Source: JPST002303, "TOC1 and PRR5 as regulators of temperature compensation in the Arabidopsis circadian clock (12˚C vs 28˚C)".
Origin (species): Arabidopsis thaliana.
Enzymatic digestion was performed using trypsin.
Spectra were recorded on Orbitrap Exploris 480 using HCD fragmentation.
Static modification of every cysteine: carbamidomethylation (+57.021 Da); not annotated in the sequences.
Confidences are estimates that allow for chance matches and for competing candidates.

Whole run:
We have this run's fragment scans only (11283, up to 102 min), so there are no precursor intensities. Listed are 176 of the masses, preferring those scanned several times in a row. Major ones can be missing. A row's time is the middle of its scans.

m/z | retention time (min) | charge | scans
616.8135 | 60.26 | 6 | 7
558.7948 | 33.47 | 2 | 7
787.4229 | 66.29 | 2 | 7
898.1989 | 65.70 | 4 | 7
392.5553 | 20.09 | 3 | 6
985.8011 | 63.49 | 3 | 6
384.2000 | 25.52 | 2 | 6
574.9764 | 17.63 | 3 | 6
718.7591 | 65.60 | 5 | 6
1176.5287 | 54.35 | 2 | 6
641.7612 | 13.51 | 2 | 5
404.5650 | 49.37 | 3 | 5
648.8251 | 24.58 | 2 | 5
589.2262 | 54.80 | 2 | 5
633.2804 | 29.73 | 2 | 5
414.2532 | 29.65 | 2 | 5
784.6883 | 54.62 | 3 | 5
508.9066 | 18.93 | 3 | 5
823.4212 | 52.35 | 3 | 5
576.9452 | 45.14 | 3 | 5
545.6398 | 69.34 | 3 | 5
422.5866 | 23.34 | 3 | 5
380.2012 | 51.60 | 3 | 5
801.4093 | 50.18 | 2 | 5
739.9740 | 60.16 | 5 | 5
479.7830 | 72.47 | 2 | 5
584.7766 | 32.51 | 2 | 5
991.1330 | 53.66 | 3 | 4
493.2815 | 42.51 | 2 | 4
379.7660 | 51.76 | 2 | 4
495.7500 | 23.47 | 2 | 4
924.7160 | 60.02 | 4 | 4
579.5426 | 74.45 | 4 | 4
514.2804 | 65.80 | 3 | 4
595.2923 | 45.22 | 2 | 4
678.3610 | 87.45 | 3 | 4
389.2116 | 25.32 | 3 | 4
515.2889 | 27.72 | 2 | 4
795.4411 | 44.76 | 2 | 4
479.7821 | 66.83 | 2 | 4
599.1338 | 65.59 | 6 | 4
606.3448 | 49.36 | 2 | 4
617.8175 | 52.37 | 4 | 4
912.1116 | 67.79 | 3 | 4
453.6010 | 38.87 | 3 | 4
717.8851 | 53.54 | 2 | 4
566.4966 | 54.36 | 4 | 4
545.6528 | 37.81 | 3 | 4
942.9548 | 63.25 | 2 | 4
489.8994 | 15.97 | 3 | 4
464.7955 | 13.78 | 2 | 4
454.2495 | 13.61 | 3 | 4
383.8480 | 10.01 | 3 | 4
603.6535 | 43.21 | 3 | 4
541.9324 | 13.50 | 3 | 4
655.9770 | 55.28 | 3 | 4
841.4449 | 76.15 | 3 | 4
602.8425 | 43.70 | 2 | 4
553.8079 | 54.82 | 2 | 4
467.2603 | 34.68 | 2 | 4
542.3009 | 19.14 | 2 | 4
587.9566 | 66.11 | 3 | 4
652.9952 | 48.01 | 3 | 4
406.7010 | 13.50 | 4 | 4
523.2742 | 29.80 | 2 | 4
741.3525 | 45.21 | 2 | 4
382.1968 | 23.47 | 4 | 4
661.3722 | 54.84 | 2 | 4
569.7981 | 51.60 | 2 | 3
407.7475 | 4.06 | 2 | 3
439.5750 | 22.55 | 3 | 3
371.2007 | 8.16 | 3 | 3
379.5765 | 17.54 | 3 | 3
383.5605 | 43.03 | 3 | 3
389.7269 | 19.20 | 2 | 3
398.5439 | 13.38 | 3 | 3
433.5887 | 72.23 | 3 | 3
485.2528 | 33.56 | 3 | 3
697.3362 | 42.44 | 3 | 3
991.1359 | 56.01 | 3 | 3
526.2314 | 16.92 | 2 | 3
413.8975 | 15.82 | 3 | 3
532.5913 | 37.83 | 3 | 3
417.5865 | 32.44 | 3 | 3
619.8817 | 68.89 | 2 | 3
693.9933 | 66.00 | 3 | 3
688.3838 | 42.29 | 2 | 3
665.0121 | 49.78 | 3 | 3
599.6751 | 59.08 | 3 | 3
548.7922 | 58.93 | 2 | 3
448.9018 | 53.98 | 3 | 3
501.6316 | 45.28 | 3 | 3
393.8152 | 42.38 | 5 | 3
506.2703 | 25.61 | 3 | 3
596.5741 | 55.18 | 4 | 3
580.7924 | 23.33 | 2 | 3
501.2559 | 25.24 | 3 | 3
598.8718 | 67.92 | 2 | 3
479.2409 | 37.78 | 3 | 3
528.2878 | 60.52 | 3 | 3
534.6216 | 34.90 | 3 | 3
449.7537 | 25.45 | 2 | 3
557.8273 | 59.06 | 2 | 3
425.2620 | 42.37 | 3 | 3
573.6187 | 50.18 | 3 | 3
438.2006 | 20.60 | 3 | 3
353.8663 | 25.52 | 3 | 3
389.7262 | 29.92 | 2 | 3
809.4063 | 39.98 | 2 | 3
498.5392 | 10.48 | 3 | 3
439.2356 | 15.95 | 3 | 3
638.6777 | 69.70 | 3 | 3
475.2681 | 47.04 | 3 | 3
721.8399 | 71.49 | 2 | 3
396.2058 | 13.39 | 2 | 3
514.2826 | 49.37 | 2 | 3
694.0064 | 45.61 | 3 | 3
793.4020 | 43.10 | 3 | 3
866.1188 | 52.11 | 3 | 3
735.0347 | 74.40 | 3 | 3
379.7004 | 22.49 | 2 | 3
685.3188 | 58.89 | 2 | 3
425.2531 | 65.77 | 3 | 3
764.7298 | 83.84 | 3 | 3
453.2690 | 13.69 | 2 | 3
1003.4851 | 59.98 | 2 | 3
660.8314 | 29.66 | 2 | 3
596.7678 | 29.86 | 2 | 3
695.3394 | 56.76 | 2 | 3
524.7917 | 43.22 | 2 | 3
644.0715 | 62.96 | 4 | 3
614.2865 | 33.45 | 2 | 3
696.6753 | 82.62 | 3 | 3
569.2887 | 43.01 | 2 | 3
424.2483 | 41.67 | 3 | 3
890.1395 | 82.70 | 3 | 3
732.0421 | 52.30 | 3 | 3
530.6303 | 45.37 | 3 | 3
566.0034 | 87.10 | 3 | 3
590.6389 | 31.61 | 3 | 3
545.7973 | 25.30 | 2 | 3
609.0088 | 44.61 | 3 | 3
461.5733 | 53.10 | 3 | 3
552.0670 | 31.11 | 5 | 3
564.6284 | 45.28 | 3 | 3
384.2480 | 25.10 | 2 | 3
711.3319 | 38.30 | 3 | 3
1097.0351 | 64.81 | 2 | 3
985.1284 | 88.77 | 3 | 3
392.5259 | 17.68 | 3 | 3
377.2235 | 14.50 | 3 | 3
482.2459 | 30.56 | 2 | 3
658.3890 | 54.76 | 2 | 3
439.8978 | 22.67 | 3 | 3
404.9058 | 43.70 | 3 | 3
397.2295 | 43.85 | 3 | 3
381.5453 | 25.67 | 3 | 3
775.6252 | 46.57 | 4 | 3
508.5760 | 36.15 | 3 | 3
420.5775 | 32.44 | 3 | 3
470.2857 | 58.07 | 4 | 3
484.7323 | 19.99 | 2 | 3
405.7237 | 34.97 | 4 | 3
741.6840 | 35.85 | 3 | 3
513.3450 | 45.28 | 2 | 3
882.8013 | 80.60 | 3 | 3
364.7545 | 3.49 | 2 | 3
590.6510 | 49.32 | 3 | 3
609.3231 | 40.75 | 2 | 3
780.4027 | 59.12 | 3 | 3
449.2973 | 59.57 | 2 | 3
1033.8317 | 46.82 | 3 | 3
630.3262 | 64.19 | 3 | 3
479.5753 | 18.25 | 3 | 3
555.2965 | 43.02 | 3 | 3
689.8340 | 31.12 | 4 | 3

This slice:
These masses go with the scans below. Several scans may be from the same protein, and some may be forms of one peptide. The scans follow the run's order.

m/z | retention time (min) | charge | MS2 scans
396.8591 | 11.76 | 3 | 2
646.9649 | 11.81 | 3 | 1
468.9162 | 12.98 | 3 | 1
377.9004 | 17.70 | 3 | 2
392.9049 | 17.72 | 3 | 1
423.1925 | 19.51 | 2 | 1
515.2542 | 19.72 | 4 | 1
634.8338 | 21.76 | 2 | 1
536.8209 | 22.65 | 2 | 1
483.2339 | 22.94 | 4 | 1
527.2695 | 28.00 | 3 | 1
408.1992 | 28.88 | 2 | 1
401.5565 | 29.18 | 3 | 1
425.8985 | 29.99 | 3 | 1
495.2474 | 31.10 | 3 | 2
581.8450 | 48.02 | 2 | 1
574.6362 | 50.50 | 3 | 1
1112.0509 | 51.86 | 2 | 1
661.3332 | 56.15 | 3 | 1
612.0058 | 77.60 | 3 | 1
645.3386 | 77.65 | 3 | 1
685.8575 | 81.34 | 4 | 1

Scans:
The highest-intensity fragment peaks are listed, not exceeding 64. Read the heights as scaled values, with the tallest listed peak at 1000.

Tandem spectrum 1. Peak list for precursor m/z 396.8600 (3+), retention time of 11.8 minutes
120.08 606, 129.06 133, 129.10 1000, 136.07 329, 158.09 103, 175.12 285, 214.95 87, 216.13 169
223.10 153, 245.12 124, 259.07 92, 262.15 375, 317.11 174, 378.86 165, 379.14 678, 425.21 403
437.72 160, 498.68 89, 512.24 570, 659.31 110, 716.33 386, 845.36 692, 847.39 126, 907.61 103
Marked peaks: 175.12 = y1; 262.15 = y2; 425.21 = y3; 512.24 = y4; 659.31 = y5; 716.33 = y6; 845.36 = y7; 129.06 = b2; 158.09 = y1-17; 245.12 = y2-17; 216.13 = internal-SK; 120.08 = imm(F); 136.07 = imm(Y)
Call: AGSKEGFSYSR
Assignment confidence: 0.99
Close rivals: none close
Source protein: Protein THYLAKOID FORMATION 1, chloroplastic (THF1, Q9SKT0)

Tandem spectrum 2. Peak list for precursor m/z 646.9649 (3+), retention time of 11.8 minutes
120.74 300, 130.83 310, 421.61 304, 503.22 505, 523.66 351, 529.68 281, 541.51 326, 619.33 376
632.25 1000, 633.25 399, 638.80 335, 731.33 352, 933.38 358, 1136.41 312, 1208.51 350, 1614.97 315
Marked peaks: 503.22 = b5; 632.25 = b6; 731.33 = b7; 933.38 = b9
Call: RGSSDEVSDNCINTEKK
Assignment confidence: 0.90
Close rivals: none close
Source protein: Eukaryotic translation initiation factor 4G (EIF4G, Q76E23)

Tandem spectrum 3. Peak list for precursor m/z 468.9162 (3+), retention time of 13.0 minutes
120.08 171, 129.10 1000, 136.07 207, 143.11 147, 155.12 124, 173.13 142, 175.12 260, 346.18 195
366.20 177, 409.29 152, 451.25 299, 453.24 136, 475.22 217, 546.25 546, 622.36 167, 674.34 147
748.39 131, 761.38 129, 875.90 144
Marked peaks: 175.12 = y1; 346.18 = y3; 475.22 = y4; 546.25 = y5; 674.34 = y6; 761.38 = y7; 136.07 = imm(Y)
Call: NYRIPSKAEGNR
Assignment confidence: 0.99
Close rivals: none close
Source protein: 6,7-dimethyl-8-ribityllumazine synthase (At3g32930, Q9LHC4)

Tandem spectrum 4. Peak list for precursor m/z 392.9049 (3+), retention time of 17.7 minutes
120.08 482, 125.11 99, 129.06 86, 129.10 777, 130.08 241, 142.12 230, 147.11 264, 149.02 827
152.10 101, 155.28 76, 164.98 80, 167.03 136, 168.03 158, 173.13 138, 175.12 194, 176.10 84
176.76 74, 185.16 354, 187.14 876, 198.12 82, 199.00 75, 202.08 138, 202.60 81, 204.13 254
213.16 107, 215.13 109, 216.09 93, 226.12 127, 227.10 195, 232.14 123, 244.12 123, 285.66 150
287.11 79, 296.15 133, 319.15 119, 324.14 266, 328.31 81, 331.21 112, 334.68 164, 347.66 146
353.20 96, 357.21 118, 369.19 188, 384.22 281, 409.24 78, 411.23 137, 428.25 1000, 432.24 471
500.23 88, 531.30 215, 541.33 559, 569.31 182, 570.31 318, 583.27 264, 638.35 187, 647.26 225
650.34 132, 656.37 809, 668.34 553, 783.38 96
Marked peaks: no assignments
Call: no peptide assigned

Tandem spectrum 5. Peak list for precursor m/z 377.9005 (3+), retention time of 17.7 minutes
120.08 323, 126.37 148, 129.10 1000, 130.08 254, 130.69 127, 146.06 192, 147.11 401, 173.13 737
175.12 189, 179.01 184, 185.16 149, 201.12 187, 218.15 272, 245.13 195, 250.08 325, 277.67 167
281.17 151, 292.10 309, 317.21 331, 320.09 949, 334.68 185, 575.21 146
Marked peaks: no assignments
Call: unidentified

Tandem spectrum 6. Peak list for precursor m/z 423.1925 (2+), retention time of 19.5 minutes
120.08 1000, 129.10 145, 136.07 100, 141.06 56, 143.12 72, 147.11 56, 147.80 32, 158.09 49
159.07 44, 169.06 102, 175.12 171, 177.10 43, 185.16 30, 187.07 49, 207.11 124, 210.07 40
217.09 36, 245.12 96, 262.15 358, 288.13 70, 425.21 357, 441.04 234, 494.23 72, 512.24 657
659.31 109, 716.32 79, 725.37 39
Against scan 1, the neutral mass is about 343.19 Da lighter. The peaks in common include that scan's y1, y2, y3, y4, y5 and y6.
Marked peaks: 175.12 = y1; 262.15 = y2; 425.21 = y3; 512.24 = y4; 659.31 = y5; 716.32 = y6; 187.07 = b2; 158.09 = y1-17; 245.12 = y2-17; 494.23 = y4-18; 169.06 = b2-18; 159.07 = a2; 120.08 = imm(F); 136.07 = imm(Y)
Call: EGFSYSR
Assignment confidence: 0.99
Close rivals: none close
Source protein: Protein THYLAKOID FORMATION 1, chloroplastic (THF1, Q9SKT0)

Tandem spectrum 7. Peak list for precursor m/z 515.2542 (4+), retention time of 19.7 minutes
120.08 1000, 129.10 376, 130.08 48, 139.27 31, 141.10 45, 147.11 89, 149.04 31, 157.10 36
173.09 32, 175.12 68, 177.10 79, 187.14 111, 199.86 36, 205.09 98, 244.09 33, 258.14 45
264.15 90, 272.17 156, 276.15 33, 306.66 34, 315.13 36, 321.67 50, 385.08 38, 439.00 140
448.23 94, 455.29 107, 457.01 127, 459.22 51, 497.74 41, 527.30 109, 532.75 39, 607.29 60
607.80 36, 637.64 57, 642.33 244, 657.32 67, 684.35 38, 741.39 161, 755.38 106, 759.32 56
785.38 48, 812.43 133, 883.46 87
Marked peaks: 147.11 = y1; 527.30 = y4; 264.15 = y4^2; 642.33 = y5; 321.67 = y5^2; 741.39 = y6; 812.43 = y7; 883.46 = y8; 205.09 = b2; 129.10 = y1-18; 130.08 = y1-17; 497.74 = y9-17^2; 177.10 = a2; 157.10 = internal-GV; 244.09 = internal-QD; 120.08 = imm(F)
Call: FGVSRQEQDQAAVDSHRK
Assignment confidence: 0.90
Close rivals: none close
Source protein: 3-ketoacyl-CoA thiolase 2, peroxisomal (PED1, Q56WD9)

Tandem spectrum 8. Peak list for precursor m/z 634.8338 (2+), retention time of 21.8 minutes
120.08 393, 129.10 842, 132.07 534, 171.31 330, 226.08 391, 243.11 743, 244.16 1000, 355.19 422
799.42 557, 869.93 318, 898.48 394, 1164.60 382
Marked peaks: 244.16 = y2; 799.42 = y7; 898.48 = y8; 243.11 = b2; 129.10 = y1-18; 355.19 = y3-18; 226.08 = b2-17
Call: NQQVQNIAEPK
Assignment confidence: 0.90
Close rivals: none close
Source protein: Beta-fructofuranosidase, insoluble isoenzyme CWINV1 (CWINV1, Q43866)

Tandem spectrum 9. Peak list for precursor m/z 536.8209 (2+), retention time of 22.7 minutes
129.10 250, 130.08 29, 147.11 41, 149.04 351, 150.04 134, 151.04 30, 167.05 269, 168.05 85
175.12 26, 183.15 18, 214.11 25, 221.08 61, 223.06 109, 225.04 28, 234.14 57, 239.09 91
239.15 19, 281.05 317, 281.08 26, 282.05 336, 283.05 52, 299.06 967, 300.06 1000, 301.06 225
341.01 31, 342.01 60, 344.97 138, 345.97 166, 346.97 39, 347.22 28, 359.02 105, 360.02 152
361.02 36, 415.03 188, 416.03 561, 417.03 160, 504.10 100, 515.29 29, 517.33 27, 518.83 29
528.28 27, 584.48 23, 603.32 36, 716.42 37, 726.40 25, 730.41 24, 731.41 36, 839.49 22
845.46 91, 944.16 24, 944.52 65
Marked peaks: 147.11 = y1; 234.14 = y2; 347.22 = y3; 517.33 = y5; 716.42 = y7; 845.46 = y8; 944.52 = y9; 726.40 = b7; 839.49 = b8; 129.10 = y1-18; 130.08 = y1-17
Call: KVEAQGLLSK
Assignment confidence: 0.90
Close rivals: none close
Source protein: 3-ketoacyl-CoA thiolase 2, peroxisomal (PED1, Q56WD9)

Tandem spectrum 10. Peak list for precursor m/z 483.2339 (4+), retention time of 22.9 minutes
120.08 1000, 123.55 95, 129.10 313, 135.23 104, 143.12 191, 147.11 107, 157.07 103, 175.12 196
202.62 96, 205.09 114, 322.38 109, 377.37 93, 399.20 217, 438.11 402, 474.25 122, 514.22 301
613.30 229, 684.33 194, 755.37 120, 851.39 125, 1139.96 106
Against scan 7, this peptide measures about 128.08 Da lighter. Recurring here: scan 7's b2. Moved by the same mass: scan 7's y6 to 613.30 (y5 here), y7 to 684.33 (y6 here), y8 to 755.37 (y7 here).
Marked peaks: 175.12 = y1; 399.20 = y3; 514.22 = y4; 613.30 = y5; 684.33 = y6; 755.37 = y7; 205.09 = b2; 120.08 = imm(F)
Call: FGVSRQEQDQAAVDSHR
Assignment confidence: 0.90
Close rivals: none close
Source protein: 3-ketoacyl-CoA thiolase 2, peroxisomal (PED1, Q56WD9)

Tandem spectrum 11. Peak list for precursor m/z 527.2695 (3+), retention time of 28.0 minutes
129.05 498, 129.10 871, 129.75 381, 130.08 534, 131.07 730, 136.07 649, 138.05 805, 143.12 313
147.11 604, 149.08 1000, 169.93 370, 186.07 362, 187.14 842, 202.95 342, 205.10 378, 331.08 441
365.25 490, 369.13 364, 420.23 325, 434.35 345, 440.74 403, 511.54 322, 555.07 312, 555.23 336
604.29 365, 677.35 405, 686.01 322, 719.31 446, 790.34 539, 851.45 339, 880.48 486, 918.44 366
Marked peaks: 147.11 = y1; 604.29 = y5; 719.31 = y6; 790.34 = y7; 420.23 = b3; 677.35 = b6; 129.10 = y1-18; 130.08 = y1-17; 136.07 = imm(Y)
Call: KYQVGTIADEEQAK
Assignment confidence: 0.90
Close rivals: none close
Source protein: Eukaryotic translation initiation factor 4G (EIF4G, Q76E23)

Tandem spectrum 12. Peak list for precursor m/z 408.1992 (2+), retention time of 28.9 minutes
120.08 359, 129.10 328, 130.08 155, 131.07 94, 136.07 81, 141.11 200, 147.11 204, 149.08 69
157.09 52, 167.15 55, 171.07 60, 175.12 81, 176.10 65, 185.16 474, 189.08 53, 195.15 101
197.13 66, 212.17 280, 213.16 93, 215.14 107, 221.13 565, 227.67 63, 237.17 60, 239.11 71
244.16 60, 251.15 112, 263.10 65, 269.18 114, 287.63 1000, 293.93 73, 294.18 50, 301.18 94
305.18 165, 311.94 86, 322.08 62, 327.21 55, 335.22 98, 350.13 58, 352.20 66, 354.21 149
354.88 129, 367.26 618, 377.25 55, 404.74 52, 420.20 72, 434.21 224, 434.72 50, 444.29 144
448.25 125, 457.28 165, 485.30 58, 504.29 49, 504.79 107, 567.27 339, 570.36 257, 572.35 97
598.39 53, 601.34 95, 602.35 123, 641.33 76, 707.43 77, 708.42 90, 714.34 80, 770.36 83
Marked peaks: 147.11 = y1; 305.18 = y3; 420.20 = y4; 567.27 = y5; 714.34 = y6; 129.10 = y1-18; 130.08 = y1-17; 221.13 = a2; 350.13 = internal-FDS; 120.08 = imm(F)
Call: TFFDSAK
Assignment confidence: 0.99
Close rivals: none close
Source protein: Beta-fructofuranosidase, insoluble isoenzyme CWINV1 (CWINV1, Q43866)

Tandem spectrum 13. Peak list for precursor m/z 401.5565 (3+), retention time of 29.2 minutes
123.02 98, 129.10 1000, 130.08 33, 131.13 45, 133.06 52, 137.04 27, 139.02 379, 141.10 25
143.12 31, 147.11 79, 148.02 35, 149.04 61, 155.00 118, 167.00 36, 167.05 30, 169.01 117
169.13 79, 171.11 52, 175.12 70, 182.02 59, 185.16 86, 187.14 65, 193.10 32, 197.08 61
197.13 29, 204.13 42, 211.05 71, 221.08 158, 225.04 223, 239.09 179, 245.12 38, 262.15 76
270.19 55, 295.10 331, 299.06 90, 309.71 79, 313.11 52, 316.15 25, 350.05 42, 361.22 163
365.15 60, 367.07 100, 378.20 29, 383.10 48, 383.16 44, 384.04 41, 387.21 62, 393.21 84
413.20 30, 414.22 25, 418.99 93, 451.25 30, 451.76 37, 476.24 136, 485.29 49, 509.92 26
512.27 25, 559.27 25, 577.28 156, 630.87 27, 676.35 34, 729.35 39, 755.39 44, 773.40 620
Marked peaks: 175.12 = y1; 262.15 = y2; 361.22 = y3; 476.24 = y4; 577.28 = y5; 676.35 = y6; 773.40 = y7; 387.21 = y7^2; 451.25 = y8^2; 171.11 = b2; 245.12 = y2-17; 559.27 = y5-18; 755.39 = y7-18; 378.20 = y7-18^2; 143.12 = a2; 413.20 = internal-PVTD; 512.27 = internal-PVTDV
Call: LGMKPVTDVSR
Assignment confidence: 0.99
Close rivals: none close
Source protein: Nascent polypeptide-associated complex subunit alpha-like protein 4 (At4g10480, Q9SZY1)

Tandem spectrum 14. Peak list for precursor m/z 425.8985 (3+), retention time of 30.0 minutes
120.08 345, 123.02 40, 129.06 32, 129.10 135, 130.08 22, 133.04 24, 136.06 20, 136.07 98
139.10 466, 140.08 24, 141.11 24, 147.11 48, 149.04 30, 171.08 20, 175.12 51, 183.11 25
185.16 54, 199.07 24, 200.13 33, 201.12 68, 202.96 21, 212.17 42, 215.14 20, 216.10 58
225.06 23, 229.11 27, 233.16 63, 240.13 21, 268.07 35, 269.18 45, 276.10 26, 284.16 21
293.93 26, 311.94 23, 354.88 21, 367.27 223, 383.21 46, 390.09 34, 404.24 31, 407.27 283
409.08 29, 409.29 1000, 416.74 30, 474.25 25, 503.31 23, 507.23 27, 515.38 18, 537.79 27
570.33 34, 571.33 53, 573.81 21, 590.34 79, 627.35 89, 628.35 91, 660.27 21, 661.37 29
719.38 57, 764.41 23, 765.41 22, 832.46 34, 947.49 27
Marked peaks: 147.11 = y1; 404.24 = y3; 503.31 = y4; 590.34 = y5; 719.38 = y6; 832.46 = y7; 416.74 = y7^2; 947.49 = y8; 474.25 = y8^2; 216.10 = b2; 129.10 = y1-18; 130.08 = y1-17; 199.07 = b2-17
Call: TNLDLESVKEK
Assignment confidence: 0.90
Close rivals: none close
Source protein: 26S proteasome regulatory subunit 6A homolog B (RPT5B, O04019)

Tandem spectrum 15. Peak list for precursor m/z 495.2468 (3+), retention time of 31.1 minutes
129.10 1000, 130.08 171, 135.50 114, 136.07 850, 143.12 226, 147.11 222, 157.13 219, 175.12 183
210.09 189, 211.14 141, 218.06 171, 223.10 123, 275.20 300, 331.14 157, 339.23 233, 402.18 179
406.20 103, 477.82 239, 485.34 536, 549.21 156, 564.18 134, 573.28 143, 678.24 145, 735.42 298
Marked peaks: 147.11 = y1; 275.20 = y2; 485.34 = y4; 735.42 = y6; 218.06 = b2; 331.14 = b3; 402.18 = b4; 549.21 = b5; 678.24 = b6; 129.10 = y1-18; 130.08 = y1-17; 211.14 = internal-PI; 339.23 = internal-PIK; 136.07 = imm(Y)
Call: CGIAM[Oxidation]EASYPIKK
Assignment confidence: 0.99
Close rivals: none close
Source protein: Probable cysteine protease RD21B (RD21B, Q9FMH8)

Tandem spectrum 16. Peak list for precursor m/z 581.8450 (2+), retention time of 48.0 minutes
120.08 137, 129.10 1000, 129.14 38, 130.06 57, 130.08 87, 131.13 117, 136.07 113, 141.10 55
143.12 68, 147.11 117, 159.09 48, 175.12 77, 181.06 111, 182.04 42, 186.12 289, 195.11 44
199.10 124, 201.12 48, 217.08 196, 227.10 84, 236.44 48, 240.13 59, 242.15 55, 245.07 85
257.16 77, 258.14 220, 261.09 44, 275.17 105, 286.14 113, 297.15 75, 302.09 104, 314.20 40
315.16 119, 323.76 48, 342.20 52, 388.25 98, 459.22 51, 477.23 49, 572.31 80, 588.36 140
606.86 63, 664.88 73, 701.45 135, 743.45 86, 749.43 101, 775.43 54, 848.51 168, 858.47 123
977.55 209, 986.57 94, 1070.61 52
Marked peaks: 147.11 = y1; 275.17 = y2; 388.25 = y3; 588.36 = y5; 701.45 = y6; 848.51 = y7; 977.55 = y8; 186.12 = b2; 315.16 = b3; 775.43 = b7; 129.10 = y1-18; 130.08 = y1-17; 257.16 = y2-18; 258.14 = y2-17; 297.15 = b3-18; 477.23 = internal-EFLS; 120.08 = imm(F)
Call: GKEFLSIIQK
Assignment confidence: 0.99
Close rivals: none close
Source protein: Phosphoserine aminotransferase 1, chloroplastic (PSAT1, Q96255) (or a close relative)
Likely interfering peptide: DEGIDLLKDKQALQR/3 at m/z 581.32, with 175.12 = y1; 245.07 = b2; 302.09 = b3; 743.45 = y6; 858.47 = y7; 986.57 = y8

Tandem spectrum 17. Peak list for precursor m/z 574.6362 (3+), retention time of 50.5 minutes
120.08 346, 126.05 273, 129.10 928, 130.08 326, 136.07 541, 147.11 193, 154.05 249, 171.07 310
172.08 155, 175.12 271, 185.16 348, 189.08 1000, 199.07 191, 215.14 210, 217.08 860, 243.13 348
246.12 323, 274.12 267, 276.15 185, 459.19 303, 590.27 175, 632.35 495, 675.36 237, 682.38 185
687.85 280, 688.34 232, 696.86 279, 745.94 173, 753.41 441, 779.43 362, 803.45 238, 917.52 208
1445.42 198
Marked peaks: 147.11 = y1; 276.15 = y2; 675.36 = y6; 803.45 = y7; 632.35 = y11^2; 696.86 = y12^2; 753.41 = y13^2; 217.08 = b2; 129.10 = y1-18; 130.08 = y1-17; 687.85 = y12-18^2; 688.34 = y12-17^2; 199.07 = b2-18; 189.08 = a2; 215.14 = internal-EL-28; 243.13 = internal-EL; 120.08 = imm(F)
Call: SELEAEFIKEAAKEK
Assignment confidence: 0.99
Close rivals: none close
Source protein: Phosphoserine aminotransferase 1, chloroplastic (PSAT1, Q96255) (or a close relative)

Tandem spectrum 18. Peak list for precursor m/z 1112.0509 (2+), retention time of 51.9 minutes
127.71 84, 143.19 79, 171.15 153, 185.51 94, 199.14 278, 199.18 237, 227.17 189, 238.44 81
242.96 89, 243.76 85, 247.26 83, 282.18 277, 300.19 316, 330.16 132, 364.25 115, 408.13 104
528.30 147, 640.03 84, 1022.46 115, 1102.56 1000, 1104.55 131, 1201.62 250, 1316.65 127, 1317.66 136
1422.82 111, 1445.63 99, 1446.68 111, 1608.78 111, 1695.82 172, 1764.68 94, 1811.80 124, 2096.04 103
Marked peaks: 1102.56 = y10; 1201.62 = y11; 1316.65 = y12; 1608.78 = y14; 199.14 = b2; 300.19 = b3; 528.30 = b5; 1022.46 = b9; 282.18 = b3-18; 171.15 = a2; 330.16 = internal-TID; 1317.66 = y12 iso1
Call: VVTIDSYEDVPENSEASLKK
Assignment confidence: 0.90
Close rivals: none close
Source protein: Probable cysteine protease RD21B (RD21B, Q9FMH8)

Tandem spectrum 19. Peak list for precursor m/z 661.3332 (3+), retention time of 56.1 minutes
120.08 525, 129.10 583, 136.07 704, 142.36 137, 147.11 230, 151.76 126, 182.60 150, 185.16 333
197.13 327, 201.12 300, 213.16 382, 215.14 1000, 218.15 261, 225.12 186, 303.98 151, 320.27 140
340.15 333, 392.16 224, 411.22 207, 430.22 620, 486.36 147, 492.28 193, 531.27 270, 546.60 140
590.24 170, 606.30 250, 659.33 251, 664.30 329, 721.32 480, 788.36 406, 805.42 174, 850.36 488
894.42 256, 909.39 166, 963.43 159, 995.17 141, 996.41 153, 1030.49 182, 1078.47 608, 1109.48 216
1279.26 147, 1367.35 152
Marked peaks: 147.11 = y1; 218.15 = y2; 430.22 = y4; 531.27 = y5; 659.33 = y6; 788.36 = y7; 1030.49 = y9; 492.28 = b4; 129.10 = y1-18; 201.12 = y2-17; 805.42 = b7-18; 590.24 = internal-PSFEE; 120.08 = imm(F); 136.07 = imm(Y)
Call: YTKVPSFEELEQTPDAK
Assignment confidence: 0.99
Close rivals: none close
Source protein: Phosphoserine aminotransferase 1, chloroplastic (PSAT1, Q96255)
Likely interfering peptide: EIDIEDTLGCR/2 at m/z 660.81, with 392.16 = y3; 606.30 = y5; 721.32 = y6; 850.36 = y7; 1078.47 = y9

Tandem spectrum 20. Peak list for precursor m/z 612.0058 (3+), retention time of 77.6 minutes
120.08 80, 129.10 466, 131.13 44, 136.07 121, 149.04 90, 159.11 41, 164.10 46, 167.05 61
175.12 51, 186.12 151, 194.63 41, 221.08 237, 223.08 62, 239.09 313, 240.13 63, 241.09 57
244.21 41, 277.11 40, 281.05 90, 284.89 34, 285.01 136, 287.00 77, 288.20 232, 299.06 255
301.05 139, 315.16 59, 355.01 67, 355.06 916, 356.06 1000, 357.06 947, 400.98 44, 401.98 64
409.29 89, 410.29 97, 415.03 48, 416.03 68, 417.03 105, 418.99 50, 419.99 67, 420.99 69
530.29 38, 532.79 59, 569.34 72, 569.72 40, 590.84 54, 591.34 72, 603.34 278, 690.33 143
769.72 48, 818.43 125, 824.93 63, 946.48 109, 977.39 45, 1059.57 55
Compared with scan 16, the neutral mass is about 671.32 Da heavier. The peaks in common include that scan's b2 and b3. Shifted by that mass: scan 16's y1 to 818.43 (y7 here), y2 to 946.48 (y8 here), y3 to 1059.57 (y9 here).
Marked peaks: 175.12 = y1; 288.20 = y2; 690.33 = y6; 818.43 = y7; 946.48 = y8; 1059.57 = y9; 530.29 = y9^2; 186.12 = b2; 315.16 = b3; 120.08 = imm(F)
Call: GKEFLSIIQKAESDLR
Assignment confidence: 0.90
Close rivals: none close
Source protein: Phosphoserine aminotransferase 1, chloroplastic (PSAT1, Q96255) (or a close relative)

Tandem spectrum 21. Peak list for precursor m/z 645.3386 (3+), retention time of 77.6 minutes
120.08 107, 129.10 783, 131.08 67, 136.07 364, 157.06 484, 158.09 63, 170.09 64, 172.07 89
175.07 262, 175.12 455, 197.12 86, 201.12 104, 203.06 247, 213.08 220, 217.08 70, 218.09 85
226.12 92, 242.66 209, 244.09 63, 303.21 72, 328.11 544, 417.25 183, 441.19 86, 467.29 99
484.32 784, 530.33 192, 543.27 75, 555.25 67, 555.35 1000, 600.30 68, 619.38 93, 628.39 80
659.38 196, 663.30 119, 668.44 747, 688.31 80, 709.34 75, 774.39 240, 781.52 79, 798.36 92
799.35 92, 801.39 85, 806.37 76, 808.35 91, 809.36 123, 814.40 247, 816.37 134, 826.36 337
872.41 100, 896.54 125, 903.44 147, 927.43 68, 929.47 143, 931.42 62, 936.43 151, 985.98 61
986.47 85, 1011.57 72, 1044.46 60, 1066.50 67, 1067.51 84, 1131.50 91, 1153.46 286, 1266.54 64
Marked peaks: 175.12 = y1; 484.32 = y4; 242.66 = y4^2; 555.35 = y5; 668.44 = y6; 781.52 = y7; 896.54 = y8; 1011.57 = y9; 172.07 = b2; 663.30 = b6; 826.36 = b7; 1153.46 = b10; 1266.54 = b11; 158.09 = y1-17; 467.29 = y4-17; 808.35 = b7-18; 798.36 = a7; 197.12 = internal-PV; 213.08 = internal-PD; 217.08 = internal-DT; 328.11 = internal-PDD; 441.19 = internal-PDDL; 120.08 = imm(F); 136.07 = imm(Y)
Call: GNFKDTYPDDLLAPVLR
Assignment confidence: 0.99
Close rivals: none close
Source protein: 3-ketoacyl-CoA thiolase 2, peroxisomal (PED1, Q56WD9)

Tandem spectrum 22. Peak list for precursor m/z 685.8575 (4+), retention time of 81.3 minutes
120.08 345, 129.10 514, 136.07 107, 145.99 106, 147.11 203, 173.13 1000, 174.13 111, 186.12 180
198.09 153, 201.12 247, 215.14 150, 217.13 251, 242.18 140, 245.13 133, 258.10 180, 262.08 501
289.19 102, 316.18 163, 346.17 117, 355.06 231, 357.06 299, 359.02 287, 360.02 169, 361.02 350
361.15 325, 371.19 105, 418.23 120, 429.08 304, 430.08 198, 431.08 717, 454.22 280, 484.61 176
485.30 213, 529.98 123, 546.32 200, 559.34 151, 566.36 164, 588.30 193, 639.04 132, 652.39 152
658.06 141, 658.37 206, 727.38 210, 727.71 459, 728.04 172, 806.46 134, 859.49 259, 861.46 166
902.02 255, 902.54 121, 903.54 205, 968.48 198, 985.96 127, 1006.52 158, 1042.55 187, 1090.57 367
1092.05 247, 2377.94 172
Marked peaks: 147.11 = y1; 289.19 = y3; 418.23 = y4; 546.32 = y5; 806.46 = y7; 1090.57 = y19^2; 727.38 = y19^3; 201.12 = b2; 129.10 = y1-18; 173.13 = a2; 346.17 = internal-PFT; 361.15 = internal-M[Oxidation]NV; 120.08 = imm(F); 727.71 = y19^3 iso1
Call: SLM[Oxidation]NVPFTLEKSELEAEFIKEAAK
Assignment confidence: 0.90
Close rivals: none close
Source protein: Phosphoserine aminotransferase 1, chloroplastic (PSAT1, Q96255) (or a close relative)

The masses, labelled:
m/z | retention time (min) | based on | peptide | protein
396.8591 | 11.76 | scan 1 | AGSKEGFSYSR | THF1
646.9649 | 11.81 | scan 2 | RGSSDEVSDNCINTEKK | EIF4G
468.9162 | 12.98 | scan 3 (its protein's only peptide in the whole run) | NYRIPSKAEGNR | 6,7-dimethyl-8-ribityllumazine synthase (Q9LHC4) (rests on one peptide)
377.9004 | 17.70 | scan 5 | unlabelled | -
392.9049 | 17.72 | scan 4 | unlabelled | -
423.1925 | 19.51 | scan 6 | EGFSYSR | THF1
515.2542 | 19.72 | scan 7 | FGVSRQEQDQAAVDSHRK | PED1
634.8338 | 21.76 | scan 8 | NQQVQNIAEPK | CWINV1
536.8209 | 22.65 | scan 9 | KVEAQGLLSK | PED1
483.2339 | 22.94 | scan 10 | FGVSRQEQDQAAVDSHR | PED1
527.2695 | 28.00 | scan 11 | KYQVGTIADEEQAK | EIF4G
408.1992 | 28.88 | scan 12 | TFFDSAK | CWINV1
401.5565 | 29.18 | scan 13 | LGMKPVTDVSR | At4g10480
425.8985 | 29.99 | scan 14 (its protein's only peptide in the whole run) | TNLDLESVKEK | RPT5B (rests on one peptide)
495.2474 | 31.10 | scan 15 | CGIAM[Oxidation]EASYPIKK | RD21B
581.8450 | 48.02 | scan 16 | GKEFLSIIQK | PSAT1 (or a close relative)
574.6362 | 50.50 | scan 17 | SELEAEFIKEAAKEK | PSAT1 (or a close relative)
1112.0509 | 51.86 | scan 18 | VVTIDSYEDVPENSEASLKK | RD21B
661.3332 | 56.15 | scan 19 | YTKVPSFEELEQTPDAK | PSAT1
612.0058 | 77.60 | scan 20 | GKEFLSIIQKAESDLR | PSAT1 (or a close relative)
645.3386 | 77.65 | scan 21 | GNFKDTYPDDLLAPVLR | PED1
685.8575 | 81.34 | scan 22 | SLM[Oxidation]NVPFTLEKSELEAEFIKEAAK | PSAT1 (or a close relative)

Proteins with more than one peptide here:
- Scans 1 and 6: 2 peptides of Protein THYLAKOID FORMATION 1, chloroplastic (THF1, Q9SKT0). These scans cover residues 191-201 of its 300 residues.
- Scans 2 and 11: 2 peptides of Eukaryotic translation initiation factor 4G (EIF4G, Q76E23). These scans cover residues 903-919 and 1082-1095 of its 1727 residues.
- Scans 7, 9, 10 and 21: 4 peptides of 3-ketoacyl-CoA thiolase 2, peroxisomal (PED1, Q56WD9). These scans cover residues 68-84, 207-224 and 450-459 of its 462 residues.
- Scans 8 and 12: 2 peptides of Beta-fructofuranosidase, insoluble isoenzyme CWINV1 (CWINV1, Q43866). These scans cover residues 148-158 and 326-332 of its 584 residues.
- Scans 15 and 18: 2 peptides of Probable cysteine protease RD21B (RD21B, Q9FMH8). These scans cover residues 243-262 and 343-355 of its 463 residues.
- Scans 16, 17, 19, 20 and 22: 5 peptides of Phosphoserine aminotransferase 1, chloroplastic (PSAT1, Q96255). These scans cover residues 112-127, 196-212 and 364-389 of its 430 residues. 4 of the peptides could also come from a close relative.